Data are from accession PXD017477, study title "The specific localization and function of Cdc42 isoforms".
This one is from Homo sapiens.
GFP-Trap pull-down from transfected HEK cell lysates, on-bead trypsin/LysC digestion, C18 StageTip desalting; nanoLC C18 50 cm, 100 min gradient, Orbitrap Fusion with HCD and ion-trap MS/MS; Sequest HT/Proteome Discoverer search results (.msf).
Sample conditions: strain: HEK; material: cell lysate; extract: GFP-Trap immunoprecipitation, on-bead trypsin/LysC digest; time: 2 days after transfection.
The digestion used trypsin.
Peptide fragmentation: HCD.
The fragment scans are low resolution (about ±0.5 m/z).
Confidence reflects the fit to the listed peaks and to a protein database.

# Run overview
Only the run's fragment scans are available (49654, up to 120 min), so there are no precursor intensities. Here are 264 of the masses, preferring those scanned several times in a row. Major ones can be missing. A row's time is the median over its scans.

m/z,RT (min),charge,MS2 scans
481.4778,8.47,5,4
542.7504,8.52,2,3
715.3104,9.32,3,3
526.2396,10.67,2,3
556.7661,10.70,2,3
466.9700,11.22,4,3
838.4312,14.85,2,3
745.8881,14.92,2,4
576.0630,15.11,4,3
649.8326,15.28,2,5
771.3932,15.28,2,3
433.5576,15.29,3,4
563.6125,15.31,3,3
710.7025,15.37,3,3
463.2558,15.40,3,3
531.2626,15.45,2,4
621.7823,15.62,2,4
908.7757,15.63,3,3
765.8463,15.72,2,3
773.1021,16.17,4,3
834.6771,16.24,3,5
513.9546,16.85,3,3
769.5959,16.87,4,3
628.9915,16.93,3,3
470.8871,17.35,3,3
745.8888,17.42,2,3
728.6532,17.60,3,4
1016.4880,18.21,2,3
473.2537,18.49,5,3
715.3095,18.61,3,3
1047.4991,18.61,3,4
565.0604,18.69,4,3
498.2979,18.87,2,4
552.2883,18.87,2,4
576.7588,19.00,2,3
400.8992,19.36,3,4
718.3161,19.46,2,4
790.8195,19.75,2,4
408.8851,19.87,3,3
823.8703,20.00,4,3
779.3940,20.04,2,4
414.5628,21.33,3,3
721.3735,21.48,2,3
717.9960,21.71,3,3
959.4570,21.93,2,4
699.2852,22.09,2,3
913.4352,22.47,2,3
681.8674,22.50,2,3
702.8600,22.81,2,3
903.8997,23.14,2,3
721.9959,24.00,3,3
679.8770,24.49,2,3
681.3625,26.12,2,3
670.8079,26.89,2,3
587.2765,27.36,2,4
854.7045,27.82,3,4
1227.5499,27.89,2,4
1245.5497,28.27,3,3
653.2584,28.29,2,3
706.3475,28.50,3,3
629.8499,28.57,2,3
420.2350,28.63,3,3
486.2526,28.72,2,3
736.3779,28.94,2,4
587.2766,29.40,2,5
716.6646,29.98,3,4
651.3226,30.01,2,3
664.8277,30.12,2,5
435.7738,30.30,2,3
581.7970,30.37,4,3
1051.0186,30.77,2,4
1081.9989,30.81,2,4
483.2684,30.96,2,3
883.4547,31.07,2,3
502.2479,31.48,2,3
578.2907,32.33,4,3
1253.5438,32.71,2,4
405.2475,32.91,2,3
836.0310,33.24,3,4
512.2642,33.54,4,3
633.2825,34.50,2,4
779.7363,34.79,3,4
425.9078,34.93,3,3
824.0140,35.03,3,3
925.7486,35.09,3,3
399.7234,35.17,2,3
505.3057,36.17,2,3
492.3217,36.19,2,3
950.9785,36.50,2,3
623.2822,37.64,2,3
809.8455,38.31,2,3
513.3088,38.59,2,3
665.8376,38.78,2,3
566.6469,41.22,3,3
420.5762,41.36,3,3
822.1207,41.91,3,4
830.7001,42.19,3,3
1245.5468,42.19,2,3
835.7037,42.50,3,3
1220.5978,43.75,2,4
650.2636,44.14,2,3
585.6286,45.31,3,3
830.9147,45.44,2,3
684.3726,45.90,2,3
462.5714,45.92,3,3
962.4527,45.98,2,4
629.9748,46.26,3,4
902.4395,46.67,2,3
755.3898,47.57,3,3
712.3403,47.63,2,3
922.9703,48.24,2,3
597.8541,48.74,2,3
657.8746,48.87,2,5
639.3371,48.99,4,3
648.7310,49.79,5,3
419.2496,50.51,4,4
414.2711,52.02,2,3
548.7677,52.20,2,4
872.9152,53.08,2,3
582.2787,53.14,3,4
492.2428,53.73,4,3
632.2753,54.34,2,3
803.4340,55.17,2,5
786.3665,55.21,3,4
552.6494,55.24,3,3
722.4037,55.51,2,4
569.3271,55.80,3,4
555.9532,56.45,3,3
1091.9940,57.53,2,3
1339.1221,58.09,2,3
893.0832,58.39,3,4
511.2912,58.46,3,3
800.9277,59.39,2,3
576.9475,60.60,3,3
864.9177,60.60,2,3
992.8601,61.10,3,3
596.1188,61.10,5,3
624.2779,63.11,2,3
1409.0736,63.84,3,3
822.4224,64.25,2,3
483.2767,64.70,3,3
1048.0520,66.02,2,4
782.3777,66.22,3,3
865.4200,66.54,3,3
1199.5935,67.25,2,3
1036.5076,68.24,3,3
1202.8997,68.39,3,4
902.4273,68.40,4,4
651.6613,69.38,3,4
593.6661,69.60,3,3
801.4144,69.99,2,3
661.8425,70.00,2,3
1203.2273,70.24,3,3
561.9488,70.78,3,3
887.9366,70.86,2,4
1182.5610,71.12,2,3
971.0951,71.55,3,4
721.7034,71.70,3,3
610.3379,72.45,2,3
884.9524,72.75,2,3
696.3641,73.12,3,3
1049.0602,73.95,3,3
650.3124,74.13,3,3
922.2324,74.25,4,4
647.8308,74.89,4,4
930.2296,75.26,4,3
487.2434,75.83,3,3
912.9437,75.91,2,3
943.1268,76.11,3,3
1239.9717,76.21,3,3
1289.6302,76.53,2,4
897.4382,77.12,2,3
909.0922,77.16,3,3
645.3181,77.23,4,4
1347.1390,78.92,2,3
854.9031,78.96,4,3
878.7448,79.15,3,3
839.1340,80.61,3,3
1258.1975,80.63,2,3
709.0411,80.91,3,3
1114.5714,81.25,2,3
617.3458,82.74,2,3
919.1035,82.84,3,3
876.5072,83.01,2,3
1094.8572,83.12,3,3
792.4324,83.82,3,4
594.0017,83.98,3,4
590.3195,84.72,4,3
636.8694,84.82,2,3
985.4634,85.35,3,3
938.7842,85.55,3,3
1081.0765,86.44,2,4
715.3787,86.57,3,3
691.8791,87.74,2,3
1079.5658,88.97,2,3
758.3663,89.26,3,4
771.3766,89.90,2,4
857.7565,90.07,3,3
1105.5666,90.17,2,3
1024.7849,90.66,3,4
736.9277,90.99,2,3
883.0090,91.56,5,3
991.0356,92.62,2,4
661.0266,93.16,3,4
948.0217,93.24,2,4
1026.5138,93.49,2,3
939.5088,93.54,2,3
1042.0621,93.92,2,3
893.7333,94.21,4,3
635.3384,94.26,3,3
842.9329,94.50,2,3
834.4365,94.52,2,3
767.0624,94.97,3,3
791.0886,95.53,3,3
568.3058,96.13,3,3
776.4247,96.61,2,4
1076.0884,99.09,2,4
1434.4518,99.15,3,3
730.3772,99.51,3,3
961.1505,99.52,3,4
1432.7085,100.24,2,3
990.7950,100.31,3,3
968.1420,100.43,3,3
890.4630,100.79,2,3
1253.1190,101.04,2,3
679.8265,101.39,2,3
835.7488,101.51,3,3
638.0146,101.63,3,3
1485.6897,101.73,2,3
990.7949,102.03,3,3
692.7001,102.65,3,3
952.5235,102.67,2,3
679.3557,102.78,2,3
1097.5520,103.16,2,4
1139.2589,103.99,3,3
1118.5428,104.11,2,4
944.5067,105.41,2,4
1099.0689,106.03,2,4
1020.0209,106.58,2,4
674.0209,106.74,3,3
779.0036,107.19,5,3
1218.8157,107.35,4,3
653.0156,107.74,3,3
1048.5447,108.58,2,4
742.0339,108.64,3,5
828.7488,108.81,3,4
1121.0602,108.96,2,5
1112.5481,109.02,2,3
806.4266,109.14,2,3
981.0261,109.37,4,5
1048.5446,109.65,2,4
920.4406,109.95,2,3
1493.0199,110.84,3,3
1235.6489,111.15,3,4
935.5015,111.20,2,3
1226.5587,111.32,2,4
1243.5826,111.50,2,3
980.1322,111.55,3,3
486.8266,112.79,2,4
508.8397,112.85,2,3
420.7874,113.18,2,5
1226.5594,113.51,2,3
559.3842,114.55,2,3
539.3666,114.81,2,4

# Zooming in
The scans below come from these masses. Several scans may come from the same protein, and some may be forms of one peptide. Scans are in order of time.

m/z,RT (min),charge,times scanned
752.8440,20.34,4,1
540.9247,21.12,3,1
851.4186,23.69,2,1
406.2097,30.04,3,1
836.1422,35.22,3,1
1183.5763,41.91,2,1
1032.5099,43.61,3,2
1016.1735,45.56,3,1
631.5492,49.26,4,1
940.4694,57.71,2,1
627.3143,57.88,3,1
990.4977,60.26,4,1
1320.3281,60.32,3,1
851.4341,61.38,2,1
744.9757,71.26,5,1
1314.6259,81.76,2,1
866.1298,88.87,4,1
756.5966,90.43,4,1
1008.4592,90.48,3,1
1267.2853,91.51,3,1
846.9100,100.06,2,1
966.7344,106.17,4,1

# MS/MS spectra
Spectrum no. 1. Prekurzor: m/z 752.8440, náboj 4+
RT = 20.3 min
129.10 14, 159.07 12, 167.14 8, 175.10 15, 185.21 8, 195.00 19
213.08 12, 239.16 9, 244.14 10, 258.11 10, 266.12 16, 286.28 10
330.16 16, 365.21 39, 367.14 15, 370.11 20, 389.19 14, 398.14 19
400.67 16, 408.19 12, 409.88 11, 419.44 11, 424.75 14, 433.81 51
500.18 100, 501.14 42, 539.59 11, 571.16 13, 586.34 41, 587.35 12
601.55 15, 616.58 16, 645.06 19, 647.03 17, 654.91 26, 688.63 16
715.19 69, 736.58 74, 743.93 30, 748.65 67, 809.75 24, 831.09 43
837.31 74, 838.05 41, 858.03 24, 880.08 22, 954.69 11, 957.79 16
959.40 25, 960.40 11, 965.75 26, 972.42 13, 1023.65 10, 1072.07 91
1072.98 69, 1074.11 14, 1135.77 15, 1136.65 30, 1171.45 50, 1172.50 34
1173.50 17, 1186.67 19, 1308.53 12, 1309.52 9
Match: HGAVC[+31.9898]HTGAPDATLHTVHPDSVSSSYSSR - 0.40
Labelled peaks: y1 at 175.10, y9 at 959.40, y11 at 1171.45, y11++ at 586.34, y12 at 1308.53, y12++ at 654.91, y16++ at 880.08, y18++ at 965.75, y19++ at 1023.65, y20++ at 1072.07, y20+++ at 715.19, y23++ at 1186.67, y24+++ at 837.31, b2 at 195.00, b3 at 266.12, b4 at 365.21, b5 at 500.18, b8++ at 398.14, b9++ at 433.81, y2-H2O at 244.14, a2 at 167.14, prec-H2O++++ at 748.65, b5 13C at 501.14, y9 13C at 960.40, y11 13C at 1172.50, y12 13C at 1309.52

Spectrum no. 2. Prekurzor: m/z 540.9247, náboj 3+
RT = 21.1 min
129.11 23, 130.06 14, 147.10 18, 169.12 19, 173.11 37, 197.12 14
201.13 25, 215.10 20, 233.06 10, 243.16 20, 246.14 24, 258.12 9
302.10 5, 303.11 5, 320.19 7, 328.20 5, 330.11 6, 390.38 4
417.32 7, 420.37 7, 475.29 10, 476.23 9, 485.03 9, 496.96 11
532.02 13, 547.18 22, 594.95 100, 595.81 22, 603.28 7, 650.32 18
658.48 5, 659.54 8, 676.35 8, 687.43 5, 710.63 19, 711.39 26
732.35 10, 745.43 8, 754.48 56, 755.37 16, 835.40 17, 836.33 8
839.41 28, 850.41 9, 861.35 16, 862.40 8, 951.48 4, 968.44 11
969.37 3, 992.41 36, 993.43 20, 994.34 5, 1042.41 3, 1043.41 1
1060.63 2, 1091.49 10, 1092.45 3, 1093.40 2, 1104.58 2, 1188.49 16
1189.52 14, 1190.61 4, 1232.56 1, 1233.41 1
Match: LSCEPVMEEKAQEK - 0.90
Labelled peaks: y1 at 147.10, y4 at 475.29, y5 at 603.28, y5++ at 302.10, y6 at 732.35, y7 at 861.35, y8 at 992.41, y8++ at 496.96, y9 at 1091.49, y10 at 1188.49, y10++ at 594.95, y11++ at 659.54, y12++ at 710.63, y13++ at 754.48, b2 at 201.13, y1-H2O at 129.11, y2-H2O at 258.12, y11-H2O++ at 650.32, y13-H2O++ at 745.43, a2 at 173.11, y7 13C at 862.40, y8 13C at 993.43, y9 13C at 1092.45, y10 13C at 1189.52

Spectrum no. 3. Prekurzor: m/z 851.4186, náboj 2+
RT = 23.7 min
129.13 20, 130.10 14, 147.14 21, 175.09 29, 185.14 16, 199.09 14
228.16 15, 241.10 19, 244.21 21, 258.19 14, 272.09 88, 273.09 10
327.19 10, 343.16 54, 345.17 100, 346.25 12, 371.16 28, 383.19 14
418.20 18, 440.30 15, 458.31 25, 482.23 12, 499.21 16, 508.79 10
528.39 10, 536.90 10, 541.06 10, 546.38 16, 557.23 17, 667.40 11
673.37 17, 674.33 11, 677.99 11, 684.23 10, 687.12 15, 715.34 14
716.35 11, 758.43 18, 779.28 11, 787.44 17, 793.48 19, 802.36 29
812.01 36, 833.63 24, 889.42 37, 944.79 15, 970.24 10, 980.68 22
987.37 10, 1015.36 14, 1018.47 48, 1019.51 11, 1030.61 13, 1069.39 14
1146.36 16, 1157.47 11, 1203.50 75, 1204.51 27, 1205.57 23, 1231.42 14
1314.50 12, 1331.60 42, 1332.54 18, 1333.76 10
Match: VGDVQGQESESQLPTK - 0.99
Labelled peaks: y1 at 147.14, y3 at 345.17, y4 at 458.31, y6 at 673.37, y7 at 802.36, y8 at 889.42, y9 at 1018.47, y11 at 1203.50, y12 at 1331.60, b3 at 272.09, b4 at 371.16, b5 at 499.21, b7 at 684.23, y3-H2O at 327.19, y4-H2O at 440.30, b5-NH3 at 482.23, a3 at 244.21, a4 at 343.16, a2 or y1-H2O at 129.13, y9 13C at 1019.51, y11 13C at 1204.51, y12 13C at 1332.54

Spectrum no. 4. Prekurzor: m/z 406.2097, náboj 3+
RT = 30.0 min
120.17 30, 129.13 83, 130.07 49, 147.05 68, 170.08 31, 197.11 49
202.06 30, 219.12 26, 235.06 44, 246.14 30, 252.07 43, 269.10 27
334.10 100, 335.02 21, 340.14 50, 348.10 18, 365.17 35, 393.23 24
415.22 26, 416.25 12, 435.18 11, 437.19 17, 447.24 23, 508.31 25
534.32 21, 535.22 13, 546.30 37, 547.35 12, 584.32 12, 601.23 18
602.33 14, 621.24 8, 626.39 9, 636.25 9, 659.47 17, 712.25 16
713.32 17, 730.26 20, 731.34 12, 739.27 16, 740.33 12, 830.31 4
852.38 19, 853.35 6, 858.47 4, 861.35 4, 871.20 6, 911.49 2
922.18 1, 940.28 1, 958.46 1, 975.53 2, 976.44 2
Match: LNHLCGADFVK - 0.90
Labelled peaks: y1 at 147.05, y2 at 246.14, y3 at 393.23, y3++ at 197.11, y4 at 508.31, y6 at 636.25, y7 at 739.27, y8 at 852.38, b3 at 365.17, y1-H2O at 129.13, b3-NH3 at 348.10, b6-NH3 at 621.24, imm F at 120.17, y8 13C at 853.35

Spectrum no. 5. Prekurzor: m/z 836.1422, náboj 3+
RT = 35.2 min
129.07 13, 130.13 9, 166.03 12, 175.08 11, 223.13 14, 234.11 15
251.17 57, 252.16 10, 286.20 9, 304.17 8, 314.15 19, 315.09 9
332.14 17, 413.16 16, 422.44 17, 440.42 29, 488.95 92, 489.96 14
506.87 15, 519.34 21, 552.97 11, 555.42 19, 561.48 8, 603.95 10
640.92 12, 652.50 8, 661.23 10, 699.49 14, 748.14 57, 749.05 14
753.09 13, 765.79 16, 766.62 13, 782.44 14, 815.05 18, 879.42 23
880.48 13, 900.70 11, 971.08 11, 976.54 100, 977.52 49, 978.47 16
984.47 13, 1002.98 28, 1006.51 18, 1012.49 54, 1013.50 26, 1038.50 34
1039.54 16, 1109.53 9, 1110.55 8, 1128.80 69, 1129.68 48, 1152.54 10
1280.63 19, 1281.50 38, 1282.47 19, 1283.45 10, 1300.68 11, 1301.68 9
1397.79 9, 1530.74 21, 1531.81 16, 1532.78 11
Match: LHPGREGPPAPPPVKPPPSPVNIR - 0.99
Labelled peaks: y1 at 175.08, y7 at 782.44, y8 at 879.42, y8++ at 440.42, y9 at 976.54, y9++ at 488.95, y10++ at 552.97, y12 at 1300.68, y13 at 1397.79, y13++ at 699.49, y14++ at 748.14, y22++ at 1128.80, y22+++ at 753.09, b2 at 251.17, b5 at 561.48, b10 at 1012.49, b10++ at 506.87, b11 at 1109.53, b11++ at 555.42, b12++ at 603.95, b13++ at 652.50, b15 at 1530.74, b15++ at 765.79, a2 at 223.13, a10 at 984.47, y9 13C at 977.52, b10 13C at 1013.50, b11 13C at 1110.55, y12 13C at 1301.68, b15 13C at 1531.81

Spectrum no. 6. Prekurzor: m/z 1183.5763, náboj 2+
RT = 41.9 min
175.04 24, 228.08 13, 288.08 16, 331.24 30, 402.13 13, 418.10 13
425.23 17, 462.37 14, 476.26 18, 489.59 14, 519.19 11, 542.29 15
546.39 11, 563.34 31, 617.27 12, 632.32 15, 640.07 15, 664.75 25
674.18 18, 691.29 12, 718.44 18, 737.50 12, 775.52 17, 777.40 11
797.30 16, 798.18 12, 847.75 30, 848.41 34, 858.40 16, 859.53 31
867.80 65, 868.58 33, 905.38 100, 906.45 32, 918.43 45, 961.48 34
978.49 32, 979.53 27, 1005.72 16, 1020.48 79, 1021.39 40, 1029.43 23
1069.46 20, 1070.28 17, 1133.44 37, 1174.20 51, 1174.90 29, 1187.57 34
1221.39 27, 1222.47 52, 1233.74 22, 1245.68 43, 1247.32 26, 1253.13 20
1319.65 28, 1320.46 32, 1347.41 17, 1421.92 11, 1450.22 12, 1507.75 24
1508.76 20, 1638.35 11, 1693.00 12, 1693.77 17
Match: AGVSSGTNGGASTSVLDGPSTSSTIR - 0.99
Labelled peaks: y1 at 175.04, y2 at 288.08, y4 at 476.26, y5 at 563.34, y8 at 848.41, y9 at 905.38, y10 at 1020.48, y11 at 1133.44, y13 at 1319.65, y15 at 1507.75, b3 at 228.08, b5 at 402.13, b8 at 674.18, b11 at 859.53, b7-H2O at 542.29, b13-H2O at 1029.43, a12 at 918.43, prec-H2O++ at 1174.20, y9 13C at 906.45, y10 13C at 1021.39, y15 13C at 1508.76

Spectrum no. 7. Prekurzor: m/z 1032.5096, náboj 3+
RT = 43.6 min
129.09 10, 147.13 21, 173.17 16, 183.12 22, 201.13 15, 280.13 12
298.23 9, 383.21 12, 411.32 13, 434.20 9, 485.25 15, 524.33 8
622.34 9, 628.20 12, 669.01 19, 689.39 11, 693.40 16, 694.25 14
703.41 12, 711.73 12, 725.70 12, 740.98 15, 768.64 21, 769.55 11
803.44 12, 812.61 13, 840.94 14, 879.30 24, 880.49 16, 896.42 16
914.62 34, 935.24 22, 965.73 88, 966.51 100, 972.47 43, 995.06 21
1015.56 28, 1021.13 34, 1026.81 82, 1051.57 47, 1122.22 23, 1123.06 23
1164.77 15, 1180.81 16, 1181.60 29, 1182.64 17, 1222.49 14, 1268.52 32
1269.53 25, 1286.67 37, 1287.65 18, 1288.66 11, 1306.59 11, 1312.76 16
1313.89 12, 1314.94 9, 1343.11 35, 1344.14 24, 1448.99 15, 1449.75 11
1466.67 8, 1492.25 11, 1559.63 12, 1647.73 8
Match: LSPIIEDSREATHSSGFSGSSASVASTSSIK - 0.98
Labelled peaks: y1 at 147.13, y4 at 434.20, y6 at 622.34, y7 at 693.40, y9 at 879.30, y13 at 1181.60, y14 at 1268.52, y17 at 1559.63, y24++ at 1164.77, y25++ at 1222.49, y26++ at 1286.67, y27++ at 1343.11, y29+++ at 965.73, y30+++ at 995.06, b2 at 201.13, b3 at 298.23, b4 at 411.32, b5 at 524.33, b12 at 1312.76, b13++ at 725.70, b15++ at 812.61, b16++ at 840.94, b17++ at 914.62, y1-H2O at 129.09, b2-H2O at 183.12, b3-H2O at 280.13, b15-H2O++ at 803.44, b20-H2O++ at 1021.13, a2 at 173.17, a4 at 383.21, prec-H2O+++ at 1026.81, y9 13C at 880.49, y13 13C at 1182.64, y14 13C at 1269.53, b12 13C at 1313.89

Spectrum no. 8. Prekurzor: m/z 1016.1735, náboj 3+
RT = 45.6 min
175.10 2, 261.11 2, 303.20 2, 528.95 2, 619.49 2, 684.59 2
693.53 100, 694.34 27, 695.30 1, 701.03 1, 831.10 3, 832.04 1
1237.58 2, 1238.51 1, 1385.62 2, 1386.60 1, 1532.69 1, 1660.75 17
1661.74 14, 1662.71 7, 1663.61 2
Match: unidentified

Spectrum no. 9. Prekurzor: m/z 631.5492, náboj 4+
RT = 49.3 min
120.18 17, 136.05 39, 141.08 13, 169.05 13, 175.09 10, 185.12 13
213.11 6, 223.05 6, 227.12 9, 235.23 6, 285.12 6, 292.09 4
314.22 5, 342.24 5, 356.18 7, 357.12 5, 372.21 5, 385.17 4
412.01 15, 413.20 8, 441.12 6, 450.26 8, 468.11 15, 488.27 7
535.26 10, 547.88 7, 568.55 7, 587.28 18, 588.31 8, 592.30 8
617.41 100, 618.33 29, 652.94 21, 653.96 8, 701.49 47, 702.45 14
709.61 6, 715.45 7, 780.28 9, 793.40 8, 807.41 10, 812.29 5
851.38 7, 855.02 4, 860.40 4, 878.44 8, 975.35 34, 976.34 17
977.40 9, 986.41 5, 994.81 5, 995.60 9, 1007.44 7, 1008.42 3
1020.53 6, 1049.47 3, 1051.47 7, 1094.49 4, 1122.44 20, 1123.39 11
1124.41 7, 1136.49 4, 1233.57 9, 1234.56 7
Match: YSFHPVEDFPAPEEYKHFQR - 0.99
Labelled peaks: y1 at 175.09, y3 at 450.26, y4 at 587.28, y5 at 715.45, y6 at 878.44, y7 at 1007.44, y8 at 1136.49, y9 at 1233.57, y9++ at 617.41, y10++ at 652.94, y11++ at 701.49, y11+++ at 468.11, b4 at 535.26, b8 at 975.35, b8++ at 488.27, b9 at 1122.44, y2-H2O at 285.12, a2 at 223.05, a9 at 1094.49, imm F at 120.18, imm Y at 136.05, y4 13C at 588.31, b8 13C at 976.34, y7 13C at 1008.42, b9 13C at 1123.39, y9 13C at 1234.56

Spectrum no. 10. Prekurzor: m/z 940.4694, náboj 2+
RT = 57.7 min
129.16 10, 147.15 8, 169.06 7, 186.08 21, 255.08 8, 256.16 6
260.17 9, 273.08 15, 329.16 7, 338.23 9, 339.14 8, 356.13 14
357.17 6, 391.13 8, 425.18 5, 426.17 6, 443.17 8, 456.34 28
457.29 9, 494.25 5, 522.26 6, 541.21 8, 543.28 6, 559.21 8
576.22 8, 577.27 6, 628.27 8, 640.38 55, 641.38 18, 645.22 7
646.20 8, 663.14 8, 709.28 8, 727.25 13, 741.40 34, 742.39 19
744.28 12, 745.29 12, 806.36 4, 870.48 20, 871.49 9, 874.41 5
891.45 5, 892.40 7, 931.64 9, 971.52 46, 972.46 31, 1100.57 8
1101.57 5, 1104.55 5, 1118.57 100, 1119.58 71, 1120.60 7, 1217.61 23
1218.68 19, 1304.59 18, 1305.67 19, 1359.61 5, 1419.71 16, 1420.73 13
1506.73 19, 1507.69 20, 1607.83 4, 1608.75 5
Match: ANSTSDSVFTETPSPVLK - 0.99
Labelled peaks: y1 at 147.15, y2 at 260.17, y4 at 456.34, y5 at 543.28, y6 at 640.38, y7 at 741.40, y8 at 870.48, y9 at 971.52, y10 at 1118.57, y11 at 1217.61, y12 at 1304.59, y13 at 1419.71, y14 at 1506.73, y15 at 1607.83, b2 at 186.08, b3 at 273.08, b6 at 576.22, b7 at 663.14, y1-H2O at 129.16, y10-H2O at 1100.57, b2-NH3 at 169.06, b3-H2O at 255.08, b4-H2O at 356.13, b5-H2O at 443.17, b6-NH3 at 559.21, b7-H2O at 645.22, b7-NH3 at 646.20, b8-H2O at 744.28, b9-H2O at 891.45, b9-NH3 at 892.40, prec-H2O++ at 931.64, y4 13C at 457.29, y6 13C at 641.38, y7 13C at 742.39, y8 13C at 871.49, y9 13C at 972.46, y10 13C at 1119.58, y11 13C at 1218.68, y13 13C at 1420.73, y14 13C at 1507.69, y15 13C at 1608.75

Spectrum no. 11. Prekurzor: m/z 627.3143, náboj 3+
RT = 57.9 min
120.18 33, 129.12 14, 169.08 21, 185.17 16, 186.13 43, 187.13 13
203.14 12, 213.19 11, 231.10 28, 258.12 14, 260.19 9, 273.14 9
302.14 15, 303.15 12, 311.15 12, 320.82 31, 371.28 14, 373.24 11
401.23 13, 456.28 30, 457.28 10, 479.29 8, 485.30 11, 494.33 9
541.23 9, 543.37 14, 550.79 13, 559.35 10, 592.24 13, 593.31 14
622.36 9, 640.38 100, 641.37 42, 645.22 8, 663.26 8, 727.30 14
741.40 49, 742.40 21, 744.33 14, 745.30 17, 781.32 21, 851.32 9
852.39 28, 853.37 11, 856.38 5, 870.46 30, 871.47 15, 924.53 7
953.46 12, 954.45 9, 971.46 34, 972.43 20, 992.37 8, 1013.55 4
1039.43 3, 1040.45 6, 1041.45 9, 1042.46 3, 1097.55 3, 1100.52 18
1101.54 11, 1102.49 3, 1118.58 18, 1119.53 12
The same neutral mass as scan 10, in a different charge state and at about the same time. Shared peaks include that scan's y2, y4, y5, y6, y7, y8, y9 and y10.
Match: ANSTSDSVFTETPSPVLK - 0.99
Labelled peaks: y2 at 260.19, y4 at 456.28, y5 at 543.37, y6 at 640.38, y6++ at 320.82, y7 at 741.40, y7++ at 371.28, y8 at 870.46, y9 at 971.46, y10 at 1118.58, b2 at 186.13, b3 at 273.14, b7 at 663.26, y1-H2O at 129.12, y6-H2O at 622.36, y9-H2O at 953.46, y10-H2O++ at 550.79, b2-NH3 at 169.08, b7-H2O at 645.22, b8-H2O at 744.33, b10-H2O at 992.37, imm F at 120.18, y4 13C at 457.28, y6 13C at 641.37, y7 13C at 742.40, y8 13C at 871.47, y9-H2O 13C at 954.45, y9 13C at 972.43, y10 13C at 1119.53

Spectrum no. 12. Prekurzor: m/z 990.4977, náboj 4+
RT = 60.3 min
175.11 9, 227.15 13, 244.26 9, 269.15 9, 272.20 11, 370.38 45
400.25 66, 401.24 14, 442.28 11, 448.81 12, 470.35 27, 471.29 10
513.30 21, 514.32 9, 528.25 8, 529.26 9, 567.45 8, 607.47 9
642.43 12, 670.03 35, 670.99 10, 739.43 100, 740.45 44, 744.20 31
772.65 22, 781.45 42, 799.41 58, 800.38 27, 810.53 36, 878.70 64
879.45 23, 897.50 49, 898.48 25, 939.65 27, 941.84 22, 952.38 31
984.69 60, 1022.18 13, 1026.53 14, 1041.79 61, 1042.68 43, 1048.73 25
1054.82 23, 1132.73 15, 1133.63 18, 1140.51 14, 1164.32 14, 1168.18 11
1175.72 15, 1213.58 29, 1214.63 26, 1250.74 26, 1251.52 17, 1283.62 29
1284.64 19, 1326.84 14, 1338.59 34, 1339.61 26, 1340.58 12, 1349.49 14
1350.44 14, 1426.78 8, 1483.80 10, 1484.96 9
Match: TGPSGQSLAPPPPPYRQPPGVPNGPSSPTNESAPELPQR - 0.90
Labelled peaks: y1 at 175.11, y4 at 513.30, y5 at 642.43, y6 at 739.43, y6++ at 370.38, y7 at 810.53, y8 at 897.50, y9 at 1026.53, y10 at 1140.51, y12 at 1338.59, y12++ at 670.03, y18++ at 939.65, y28++ at 1483.80, y29+++ at 1022.18, b6 at 528.25, b9 at 799.41, b21++ at 1041.79, b24++ at 1175.72, b9-H2O at 781.45, y3 or b5 at 400.25, y4 13C at 514.32, y6 13C at 740.45, b9 13C at 800.38, y8 13C at 898.48, y12 13C at 1339.61

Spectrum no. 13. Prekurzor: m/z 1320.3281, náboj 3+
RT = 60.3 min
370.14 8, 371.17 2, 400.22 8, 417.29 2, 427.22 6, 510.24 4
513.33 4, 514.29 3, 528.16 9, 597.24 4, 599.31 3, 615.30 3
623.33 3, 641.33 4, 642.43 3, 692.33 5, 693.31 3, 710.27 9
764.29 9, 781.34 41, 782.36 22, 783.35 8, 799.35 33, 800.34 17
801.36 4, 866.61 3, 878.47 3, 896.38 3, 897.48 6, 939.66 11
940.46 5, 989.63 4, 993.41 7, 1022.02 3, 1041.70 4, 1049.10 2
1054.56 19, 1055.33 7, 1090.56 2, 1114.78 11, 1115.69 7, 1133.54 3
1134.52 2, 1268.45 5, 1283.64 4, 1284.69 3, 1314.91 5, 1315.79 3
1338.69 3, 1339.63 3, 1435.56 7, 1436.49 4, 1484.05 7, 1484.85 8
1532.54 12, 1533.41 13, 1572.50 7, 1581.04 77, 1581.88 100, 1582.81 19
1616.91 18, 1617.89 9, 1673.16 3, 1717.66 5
The same neutral mass as scan 12, at another charge and at about the same time. Recurring here: that scan's b6, b9, b21++, y4, y6++, y8, y12 and y18++.
Match: TGPSGQSLAPPPPPYRQPPGVPNGPSSPTNESAPELPQR - 0.90
Labelled peaks: y4 at 513.33, y6++ at 370.14, y8 at 897.48, y12 at 1338.69, y18++ at 939.66, y22++ at 1114.78, y29++ at 1532.54, y30++ at 1581.04, y30+++ at 1054.56, b6 at 528.16, b7 at 615.30, b9 at 799.35, b10 at 896.38, b11 at 993.41, b12 at 1090.56, b21++ at 1041.70, b6-H2O at 510.24, b7-H2O at 597.24, b8-H2O at 710.27, b9-H2O at 781.34, b10-H2O at 878.47, b9 13C at 800.34

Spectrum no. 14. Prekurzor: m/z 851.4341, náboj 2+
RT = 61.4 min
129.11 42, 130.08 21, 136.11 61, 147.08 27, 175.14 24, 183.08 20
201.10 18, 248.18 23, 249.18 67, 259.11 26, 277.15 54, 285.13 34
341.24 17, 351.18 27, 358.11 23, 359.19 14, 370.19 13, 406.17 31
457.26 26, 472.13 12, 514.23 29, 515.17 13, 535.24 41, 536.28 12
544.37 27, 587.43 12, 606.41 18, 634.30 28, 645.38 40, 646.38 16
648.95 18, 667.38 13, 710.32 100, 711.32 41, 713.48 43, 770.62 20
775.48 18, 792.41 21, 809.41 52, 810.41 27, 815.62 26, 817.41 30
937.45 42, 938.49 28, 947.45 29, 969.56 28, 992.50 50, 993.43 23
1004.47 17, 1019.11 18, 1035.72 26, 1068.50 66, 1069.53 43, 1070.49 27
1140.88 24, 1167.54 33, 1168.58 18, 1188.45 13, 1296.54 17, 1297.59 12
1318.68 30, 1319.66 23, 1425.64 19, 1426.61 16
Match: YLEEVMKVPVYCTK - 0.90
Labelled peaks: y1 at 147.08, y2 at 248.18, y3 at 351.18, y4 at 514.23, y6 at 710.32, y7 at 809.41, y8 at 937.45, y9 at 1068.50, y10 at 1167.54, y11 at 1296.54, y11++ at 648.95, y12 at 1425.64, y12++ at 713.48, b2 at 277.15, b3 at 406.17, b4 at 535.24, b5 at 634.30, b8 at 992.50, y1-H2O at 129.11, y7-NH3 at 792.41, b2-H2O at 259.11, a2 at 249.18, y4 13C at 515.17, b4 13C at 536.28, y6 13C at 711.32, y7 13C at 810.41, y8 13C at 938.49, b8 13C at 993.43, y9 13C at 1069.53, y10 13C at 1168.58, y11 13C at 1297.59, y12 13C at 1426.61

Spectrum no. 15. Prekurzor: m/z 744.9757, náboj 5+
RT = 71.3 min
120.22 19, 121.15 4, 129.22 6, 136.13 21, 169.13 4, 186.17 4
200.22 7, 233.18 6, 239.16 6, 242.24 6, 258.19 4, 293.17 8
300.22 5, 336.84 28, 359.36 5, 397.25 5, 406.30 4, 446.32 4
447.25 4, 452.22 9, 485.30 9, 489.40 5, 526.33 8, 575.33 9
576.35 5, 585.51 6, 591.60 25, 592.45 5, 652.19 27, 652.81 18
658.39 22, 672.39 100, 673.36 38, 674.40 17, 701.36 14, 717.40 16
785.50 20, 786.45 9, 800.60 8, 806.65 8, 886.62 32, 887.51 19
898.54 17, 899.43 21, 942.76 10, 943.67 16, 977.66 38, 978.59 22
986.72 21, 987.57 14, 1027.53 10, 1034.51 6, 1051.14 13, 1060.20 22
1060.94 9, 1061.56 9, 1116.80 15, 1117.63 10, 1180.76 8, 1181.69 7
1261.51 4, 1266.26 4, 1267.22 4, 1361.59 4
Match: HTIHIGKEGQHDVFGDISFLQGNYELLPGNQEK - 0.99
Labelled peaks: y5 at 575.33, y6 at 672.39, y6++ at 336.84, y7 at 785.50, y8 at 898.54, y9 at 1027.53, y12 at 1361.59, y19++ at 1061.56, b2 at 239.16, b4 at 489.40, b16++ at 886.62, b16+++ at 591.60, b18++ at 986.72, b18+++ at 658.39, b19++ at 1060.20, b20++ at 1116.80, b21++ at 1180.76, b22+++ at 806.65, b23++ at 1266.26, y1-H2O at 129.22, y2-H2O at 258.19, b8-NH3 at 899.43, b18-H2O++ at 977.66, b19-H2O++ at 1051.14, imm F at 120.22, imm Y at 136.13, y6 13C at 673.36, y7 13C at 786.45

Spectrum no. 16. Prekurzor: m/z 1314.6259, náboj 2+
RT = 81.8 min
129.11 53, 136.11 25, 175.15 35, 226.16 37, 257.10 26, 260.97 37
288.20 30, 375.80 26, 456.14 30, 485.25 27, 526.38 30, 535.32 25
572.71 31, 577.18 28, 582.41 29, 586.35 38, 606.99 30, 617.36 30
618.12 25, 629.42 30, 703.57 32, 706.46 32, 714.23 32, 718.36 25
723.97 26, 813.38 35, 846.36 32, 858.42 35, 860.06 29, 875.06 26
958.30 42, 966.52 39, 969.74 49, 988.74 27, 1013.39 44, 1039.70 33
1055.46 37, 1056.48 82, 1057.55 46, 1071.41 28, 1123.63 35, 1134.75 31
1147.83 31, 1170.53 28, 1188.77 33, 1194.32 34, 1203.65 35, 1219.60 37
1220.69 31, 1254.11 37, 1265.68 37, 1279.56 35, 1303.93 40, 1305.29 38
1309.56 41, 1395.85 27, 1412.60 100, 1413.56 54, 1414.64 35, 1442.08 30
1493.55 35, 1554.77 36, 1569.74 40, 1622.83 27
Match: YTYGQSSMSPLPQMPIQTLQDNK as its M+1 isotope - 0.85
Labelled peaks: y2 at 260.97, y3 at 375.80, y5 at 617.36, y6 at 718.36, y7 at 846.36, y9 at 1056.48, y12 at 1412.60, y14 at 1622.83, b4 at 485.25, y1-H2O at 129.11, y10-NH3 at 1170.53, prec-H2O++ at 1305.29, y9 13C at 1057.55, y12 13C at 1413.56

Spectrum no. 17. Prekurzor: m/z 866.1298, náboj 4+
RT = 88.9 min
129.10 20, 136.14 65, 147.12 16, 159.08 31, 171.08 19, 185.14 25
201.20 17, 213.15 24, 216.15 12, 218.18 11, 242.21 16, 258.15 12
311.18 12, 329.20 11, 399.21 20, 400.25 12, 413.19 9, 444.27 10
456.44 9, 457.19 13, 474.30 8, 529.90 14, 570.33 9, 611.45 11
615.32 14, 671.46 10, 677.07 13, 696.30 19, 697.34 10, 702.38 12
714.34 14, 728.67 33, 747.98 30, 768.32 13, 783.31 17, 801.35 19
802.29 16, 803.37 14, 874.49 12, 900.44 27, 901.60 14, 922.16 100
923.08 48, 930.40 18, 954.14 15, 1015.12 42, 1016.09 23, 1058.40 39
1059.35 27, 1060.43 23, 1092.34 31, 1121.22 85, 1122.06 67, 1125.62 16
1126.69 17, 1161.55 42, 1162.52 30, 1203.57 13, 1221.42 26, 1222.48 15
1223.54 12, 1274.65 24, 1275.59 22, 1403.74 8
Match: DSHSSSLSEQYPDWPAEDMFDHPTPCELIK - 0.90
Labelled peaks: y1 at 147.12, y6 at 702.38, y8 at 900.44, y16++ at 922.16, y17++ at 1015.12, y17+++ at 677.07, y19++ at 1121.22, y19+++ at 747.98, b7 at 714.34, b8 at 801.35, b9 at 930.40, b10 at 1058.40, b10++ at 529.90, b11 at 1221.42, b11++ at 611.45, y1-H2O at 129.10, y2-H2O at 242.21, b7-H2O at 696.30, b8-H2O at 783.31, imm Y at 136.14, imm W at 159.08, b7-H2O 13C at 697.34, y8 13C at 901.60, b10 13C at 1059.35, b11 13C at 1222.48

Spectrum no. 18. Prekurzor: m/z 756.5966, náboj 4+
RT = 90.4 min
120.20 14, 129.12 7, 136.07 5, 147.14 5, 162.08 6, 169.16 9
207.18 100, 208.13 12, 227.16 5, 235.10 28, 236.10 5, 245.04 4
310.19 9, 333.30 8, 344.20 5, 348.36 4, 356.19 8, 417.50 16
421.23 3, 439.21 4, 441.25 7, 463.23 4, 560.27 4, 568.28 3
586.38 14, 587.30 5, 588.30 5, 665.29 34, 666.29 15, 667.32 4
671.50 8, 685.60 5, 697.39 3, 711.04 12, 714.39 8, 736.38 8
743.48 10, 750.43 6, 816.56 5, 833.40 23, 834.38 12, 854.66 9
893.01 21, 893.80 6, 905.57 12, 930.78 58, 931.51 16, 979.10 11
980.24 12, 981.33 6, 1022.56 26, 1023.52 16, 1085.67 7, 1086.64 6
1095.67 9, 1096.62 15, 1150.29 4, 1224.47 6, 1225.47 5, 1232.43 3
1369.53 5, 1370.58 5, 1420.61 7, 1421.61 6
Match: SFLDDFESKYSFHPVEDFPAPEEYK - 0.99
Labelled peaks: y1 at 147.14, y2 at 310.19, y3 at 439.21, y4 at 568.28, y5 at 665.29, y5++ at 333.30, y6 at 736.38, y7 at 833.40, y7++ at 417.50, y10 at 1224.47, y12 at 1420.61, y12++ at 711.04, y18++ at 1085.67, y19++ at 1150.29, y21+++ at 854.66, y22+++ at 893.01, y23+++ at 930.78, b2 at 235.10, b4 at 463.23, b10 at 1232.43, b17++ at 1022.56, b23+++ at 905.57, y1-H2O at 129.12, y3-H2O at 421.23, b5-H2O at 560.27, a2 at 207.18, a6 at 697.39, y9 or b18++ at 1095.67, imm F at 120.20, imm Y at 136.07, y5 13C at 666.29, y7 13C at 834.38, y10 13C at 1225.47, y12 13C at 1421.61

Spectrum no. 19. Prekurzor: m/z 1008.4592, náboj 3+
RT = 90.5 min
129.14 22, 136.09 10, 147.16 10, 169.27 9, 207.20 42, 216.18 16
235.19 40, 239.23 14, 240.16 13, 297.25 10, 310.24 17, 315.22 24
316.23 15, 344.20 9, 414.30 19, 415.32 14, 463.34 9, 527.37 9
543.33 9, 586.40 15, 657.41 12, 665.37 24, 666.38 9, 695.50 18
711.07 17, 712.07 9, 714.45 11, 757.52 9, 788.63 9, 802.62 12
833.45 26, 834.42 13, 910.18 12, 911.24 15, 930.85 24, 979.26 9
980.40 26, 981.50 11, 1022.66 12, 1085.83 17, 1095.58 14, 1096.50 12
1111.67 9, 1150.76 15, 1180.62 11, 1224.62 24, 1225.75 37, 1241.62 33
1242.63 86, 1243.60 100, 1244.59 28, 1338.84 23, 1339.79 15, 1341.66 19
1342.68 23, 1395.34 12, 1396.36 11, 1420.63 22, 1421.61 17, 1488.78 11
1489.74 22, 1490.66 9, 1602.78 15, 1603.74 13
Same neutral mass as scan 18, in a different charge state and at about the same time. Recurring here: scan 18's y1, y2, y5, y7, y10, y12, y12++ and y18++.
Match: SFLDDFESKYSFHPVEDFPAPEEYK - 0.99
Labelled peaks: y1 at 147.16, y2 at 310.24, y5 at 665.37, y7 at 833.45, y8 at 980.40, y9 at 1095.58, y10 at 1224.62, y12 at 1420.63, y12++ at 711.07, y18++ at 1085.83, y22++ at 1338.84, y23++ at 1395.34, b2 at 235.19, b4 at 463.34, b13++ at 802.62, b17++ at 1022.66, y1-H2O at 129.14, a2 at 207.20, imm Y at 136.09, y5 13C at 666.38, y7 13C at 834.42, y8 13C at 981.50, y9 13C at 1096.50, y12 13C at 1421.61

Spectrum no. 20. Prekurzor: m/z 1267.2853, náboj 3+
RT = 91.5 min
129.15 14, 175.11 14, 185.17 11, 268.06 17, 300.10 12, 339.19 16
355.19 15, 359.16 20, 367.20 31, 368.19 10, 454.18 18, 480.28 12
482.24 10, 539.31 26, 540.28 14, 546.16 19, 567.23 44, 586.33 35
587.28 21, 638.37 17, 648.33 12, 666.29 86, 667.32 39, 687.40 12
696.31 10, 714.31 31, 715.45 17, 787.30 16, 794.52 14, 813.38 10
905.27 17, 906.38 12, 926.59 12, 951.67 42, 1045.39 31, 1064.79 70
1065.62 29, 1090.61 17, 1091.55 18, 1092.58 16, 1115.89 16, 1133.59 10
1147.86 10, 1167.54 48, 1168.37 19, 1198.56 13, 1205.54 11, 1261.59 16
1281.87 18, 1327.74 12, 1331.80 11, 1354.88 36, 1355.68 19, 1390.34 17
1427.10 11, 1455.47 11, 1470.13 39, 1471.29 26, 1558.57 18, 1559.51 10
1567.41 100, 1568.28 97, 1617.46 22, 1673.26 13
Match: SPDPGIVPQEAPVGNSLSELSEENFDGKFANLTPSR as its M+1 isotope - 0.60; else SPDPGIVPQ[Deamidated]EAPVGNSLSELSEENFDGKFANLTPSR - 0.15; else SPDPGIVPQEAPVGN[Deamidated]SLSELSEENFDGKFANLTPSR - 0.10
Labelled peaks (first sequence): y1 at 175.11, y3 at 359.16, y6 at 687.40, y10 at 1090.61, y11 at 1205.54, y19+++ at 714.31, y25++ at 1354.88, y26++ at 1390.34, y29++ at 1567.41, y29+++ at 1045.39, y31++ at 1673.26, y31+++ at 1115.89, b2 at 185.17, b3 at 300.10, b5 at 454.18, b6 at 567.23, b7 at 666.29, b11 at 1091.55, b7-H2O at 648.33, b23++ or y33+++ at 1167.54, b7 13C at 667.32

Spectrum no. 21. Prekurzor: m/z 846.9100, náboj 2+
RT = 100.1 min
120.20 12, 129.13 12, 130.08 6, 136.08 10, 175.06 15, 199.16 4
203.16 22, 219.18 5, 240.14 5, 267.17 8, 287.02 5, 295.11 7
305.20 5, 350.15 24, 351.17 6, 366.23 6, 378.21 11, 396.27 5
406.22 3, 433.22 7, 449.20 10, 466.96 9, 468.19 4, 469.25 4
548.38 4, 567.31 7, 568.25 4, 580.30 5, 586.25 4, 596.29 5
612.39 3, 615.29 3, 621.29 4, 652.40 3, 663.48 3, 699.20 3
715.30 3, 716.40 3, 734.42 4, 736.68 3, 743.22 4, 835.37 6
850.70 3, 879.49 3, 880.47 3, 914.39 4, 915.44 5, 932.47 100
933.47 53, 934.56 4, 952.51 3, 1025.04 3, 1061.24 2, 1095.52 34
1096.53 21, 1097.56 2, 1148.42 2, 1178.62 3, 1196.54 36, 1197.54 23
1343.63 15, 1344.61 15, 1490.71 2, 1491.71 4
Match: MAFFTYPTLTEICR - 0.90
Labelled peaks: y5 at 621.29, y6 at 734.42, y7 at 835.37, y8 at 932.47, y8++ at 466.96, y9 at 1095.52, y9++ at 548.38, y10 at 1196.54, y11 at 1343.63, b2 at 203.16, b3 at 350.15, y6-H2O at 716.40, y8-H2O at 914.39, y8-NH3 at 915.44, y10-H2O at 1178.62, b5-H2O at 580.30, b6-H2O at 743.22, a4 at 469.25, y1 or a2 at 175.06, imm F at 120.20, imm Y at 136.08, b3 13C at 351.17, y8 13C at 933.47, y9 13C at 1096.53, y10 13C at 1197.54, y11 13C at 1344.61

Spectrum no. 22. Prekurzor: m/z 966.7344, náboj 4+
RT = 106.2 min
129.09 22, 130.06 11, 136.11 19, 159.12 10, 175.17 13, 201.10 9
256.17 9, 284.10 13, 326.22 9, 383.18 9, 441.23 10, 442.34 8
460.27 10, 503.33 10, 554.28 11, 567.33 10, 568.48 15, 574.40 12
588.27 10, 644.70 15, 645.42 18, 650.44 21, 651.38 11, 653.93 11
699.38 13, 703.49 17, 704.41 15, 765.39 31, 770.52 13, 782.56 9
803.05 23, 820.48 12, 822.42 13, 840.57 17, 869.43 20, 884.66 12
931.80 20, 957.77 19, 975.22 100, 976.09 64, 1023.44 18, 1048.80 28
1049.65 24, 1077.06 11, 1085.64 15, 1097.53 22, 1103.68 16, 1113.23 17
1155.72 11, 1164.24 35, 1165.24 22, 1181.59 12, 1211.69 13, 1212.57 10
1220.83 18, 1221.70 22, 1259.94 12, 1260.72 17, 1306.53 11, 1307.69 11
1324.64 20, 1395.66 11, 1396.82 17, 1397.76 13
Match: KEMAQYASNITSVLCQFPSQQIANILDSHAATLNR as its M+1 isotope - 0.60; else KEMAQYASNITSVLCQFPSQ[+0.9840]QIANILDSHAATLNR - 0.10; else KEMAQYASNITSVLCQFPSQQ[+0.9840]IANILDSHAATLNR - 0.10; else KEMAQYASNITSVLCQFPSQQIAN[+0.9840]ILDSHAATLNR - 0.05
Labelled peaks (first sequence): y1 at 175.17, y4 at 503.33, y5 at 574.40, y6 at 645.42, y8 at 869.43, y10 at 1097.53, y18++ at 975.22, y19++ at 1048.80, y21++ at 1164.24, y22++ at 1220.83, b4 at 460.27, b5 at 588.27, b7 at 822.42, b9 at 1023.44, b15++ at 820.48, b16++ at 884.66, y7-NH3 at 765.39, y20-H2O++ at 1103.68, y12 or b12 at 1324.64, y13 or a13 at 1395.66, imm Y at 136.11

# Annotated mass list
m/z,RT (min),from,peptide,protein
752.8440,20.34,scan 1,HGAVC[+31.9898]HTGAPDATLHTVHPDSVSSSYSSR (only a guess),"SEC16A, if the peptide is right"
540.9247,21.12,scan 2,LSCEPVMEEKAQEK,CDC42EP3
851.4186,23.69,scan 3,VGDVQGQESESQLPTK,VCPIP1
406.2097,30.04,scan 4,LNHLCGADFVK,PGM3
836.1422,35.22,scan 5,LHPGREGPPAPPPVKPPPSPVNIR,WIPF2
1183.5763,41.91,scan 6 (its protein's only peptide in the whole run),AGVSSGTNGGASTSVLDGPSTSSTIR,MAGED4 (rests on one peptide)
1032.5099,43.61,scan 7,LSPIIEDSREATHSSGFSGSSASVASTSSIK,BUB1B
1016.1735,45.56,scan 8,no label,-
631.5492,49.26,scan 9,YSFHPVEDFPAPEEYKHFQR,WIPF2
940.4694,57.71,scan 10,ANSTSDSVFTETPSPVLK,CDC42EP3
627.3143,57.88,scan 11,ANSTSDSVFTETPSPVLK,CDC42EP3
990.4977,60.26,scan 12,TGPSGQSLAPPPPPYRQPPGVPNGPSSPTNESAPELPQR,WIPF2
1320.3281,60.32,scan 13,TGPSGQSLAPPPPPYRQPPGVPNGPSSPTNESAPELPQR,WIPF2
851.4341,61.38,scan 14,YLEEVMKVPVYCTK,PGM3
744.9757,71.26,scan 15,HTIHIGKEGQHDVFGDISFLQGNYELLPGNQEK,CDC42EP3
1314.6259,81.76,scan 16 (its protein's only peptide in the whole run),YTYGQSSMSPLPQMPIQTLQDNK as its M+1 isotope,FOXO1 (rests on one peptide)
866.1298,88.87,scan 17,DSHSSSLSEQYPDWPAEDMFDHPTPCELIK,CDC42EP3
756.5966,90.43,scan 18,SFLDDFESKYSFHPVEDFPAPEEYK,WIPF2
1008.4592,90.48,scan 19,SFLDDFESKYSFHPVEDFPAPEEYK,WIPF2
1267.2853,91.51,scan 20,SPDPGIVPQEAPVGNSLSELSEENFDGKFANLTPSR as its M+1 isotope (modification uncertain),SEC16A
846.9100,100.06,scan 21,MAFFTYPTLTEICR,IPO11
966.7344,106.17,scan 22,KEMAQYASNITSVLCQFPSQQIANILDSHAATLNR as its M+1 isotope (uncertain),"ACACA, if the peptide is right"

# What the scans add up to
- Scans 2, 10, 11, 15 and 17: 4 peptides of Cdc42 effector protein 3 (CDC42EP3, Q9UKI2). These scans cover residues 40-72, 87-104, 143-156 and 186-215 of its 254 residues.
- Scans 4 and 14: 2 peptides of Phosphoacetylglucosamine mutase (PGM3, O95394). These scans cover residues 245-255 and 337-350 of its 542 residues.
- Scans 5, 9, 12, 13, 18 and 19: 4 peptides of WAS/WASL-interacting protein family member 2 (WIPF2, Q8TF74). These scans cover residues 217-279 and 391-419 of its 440 residues.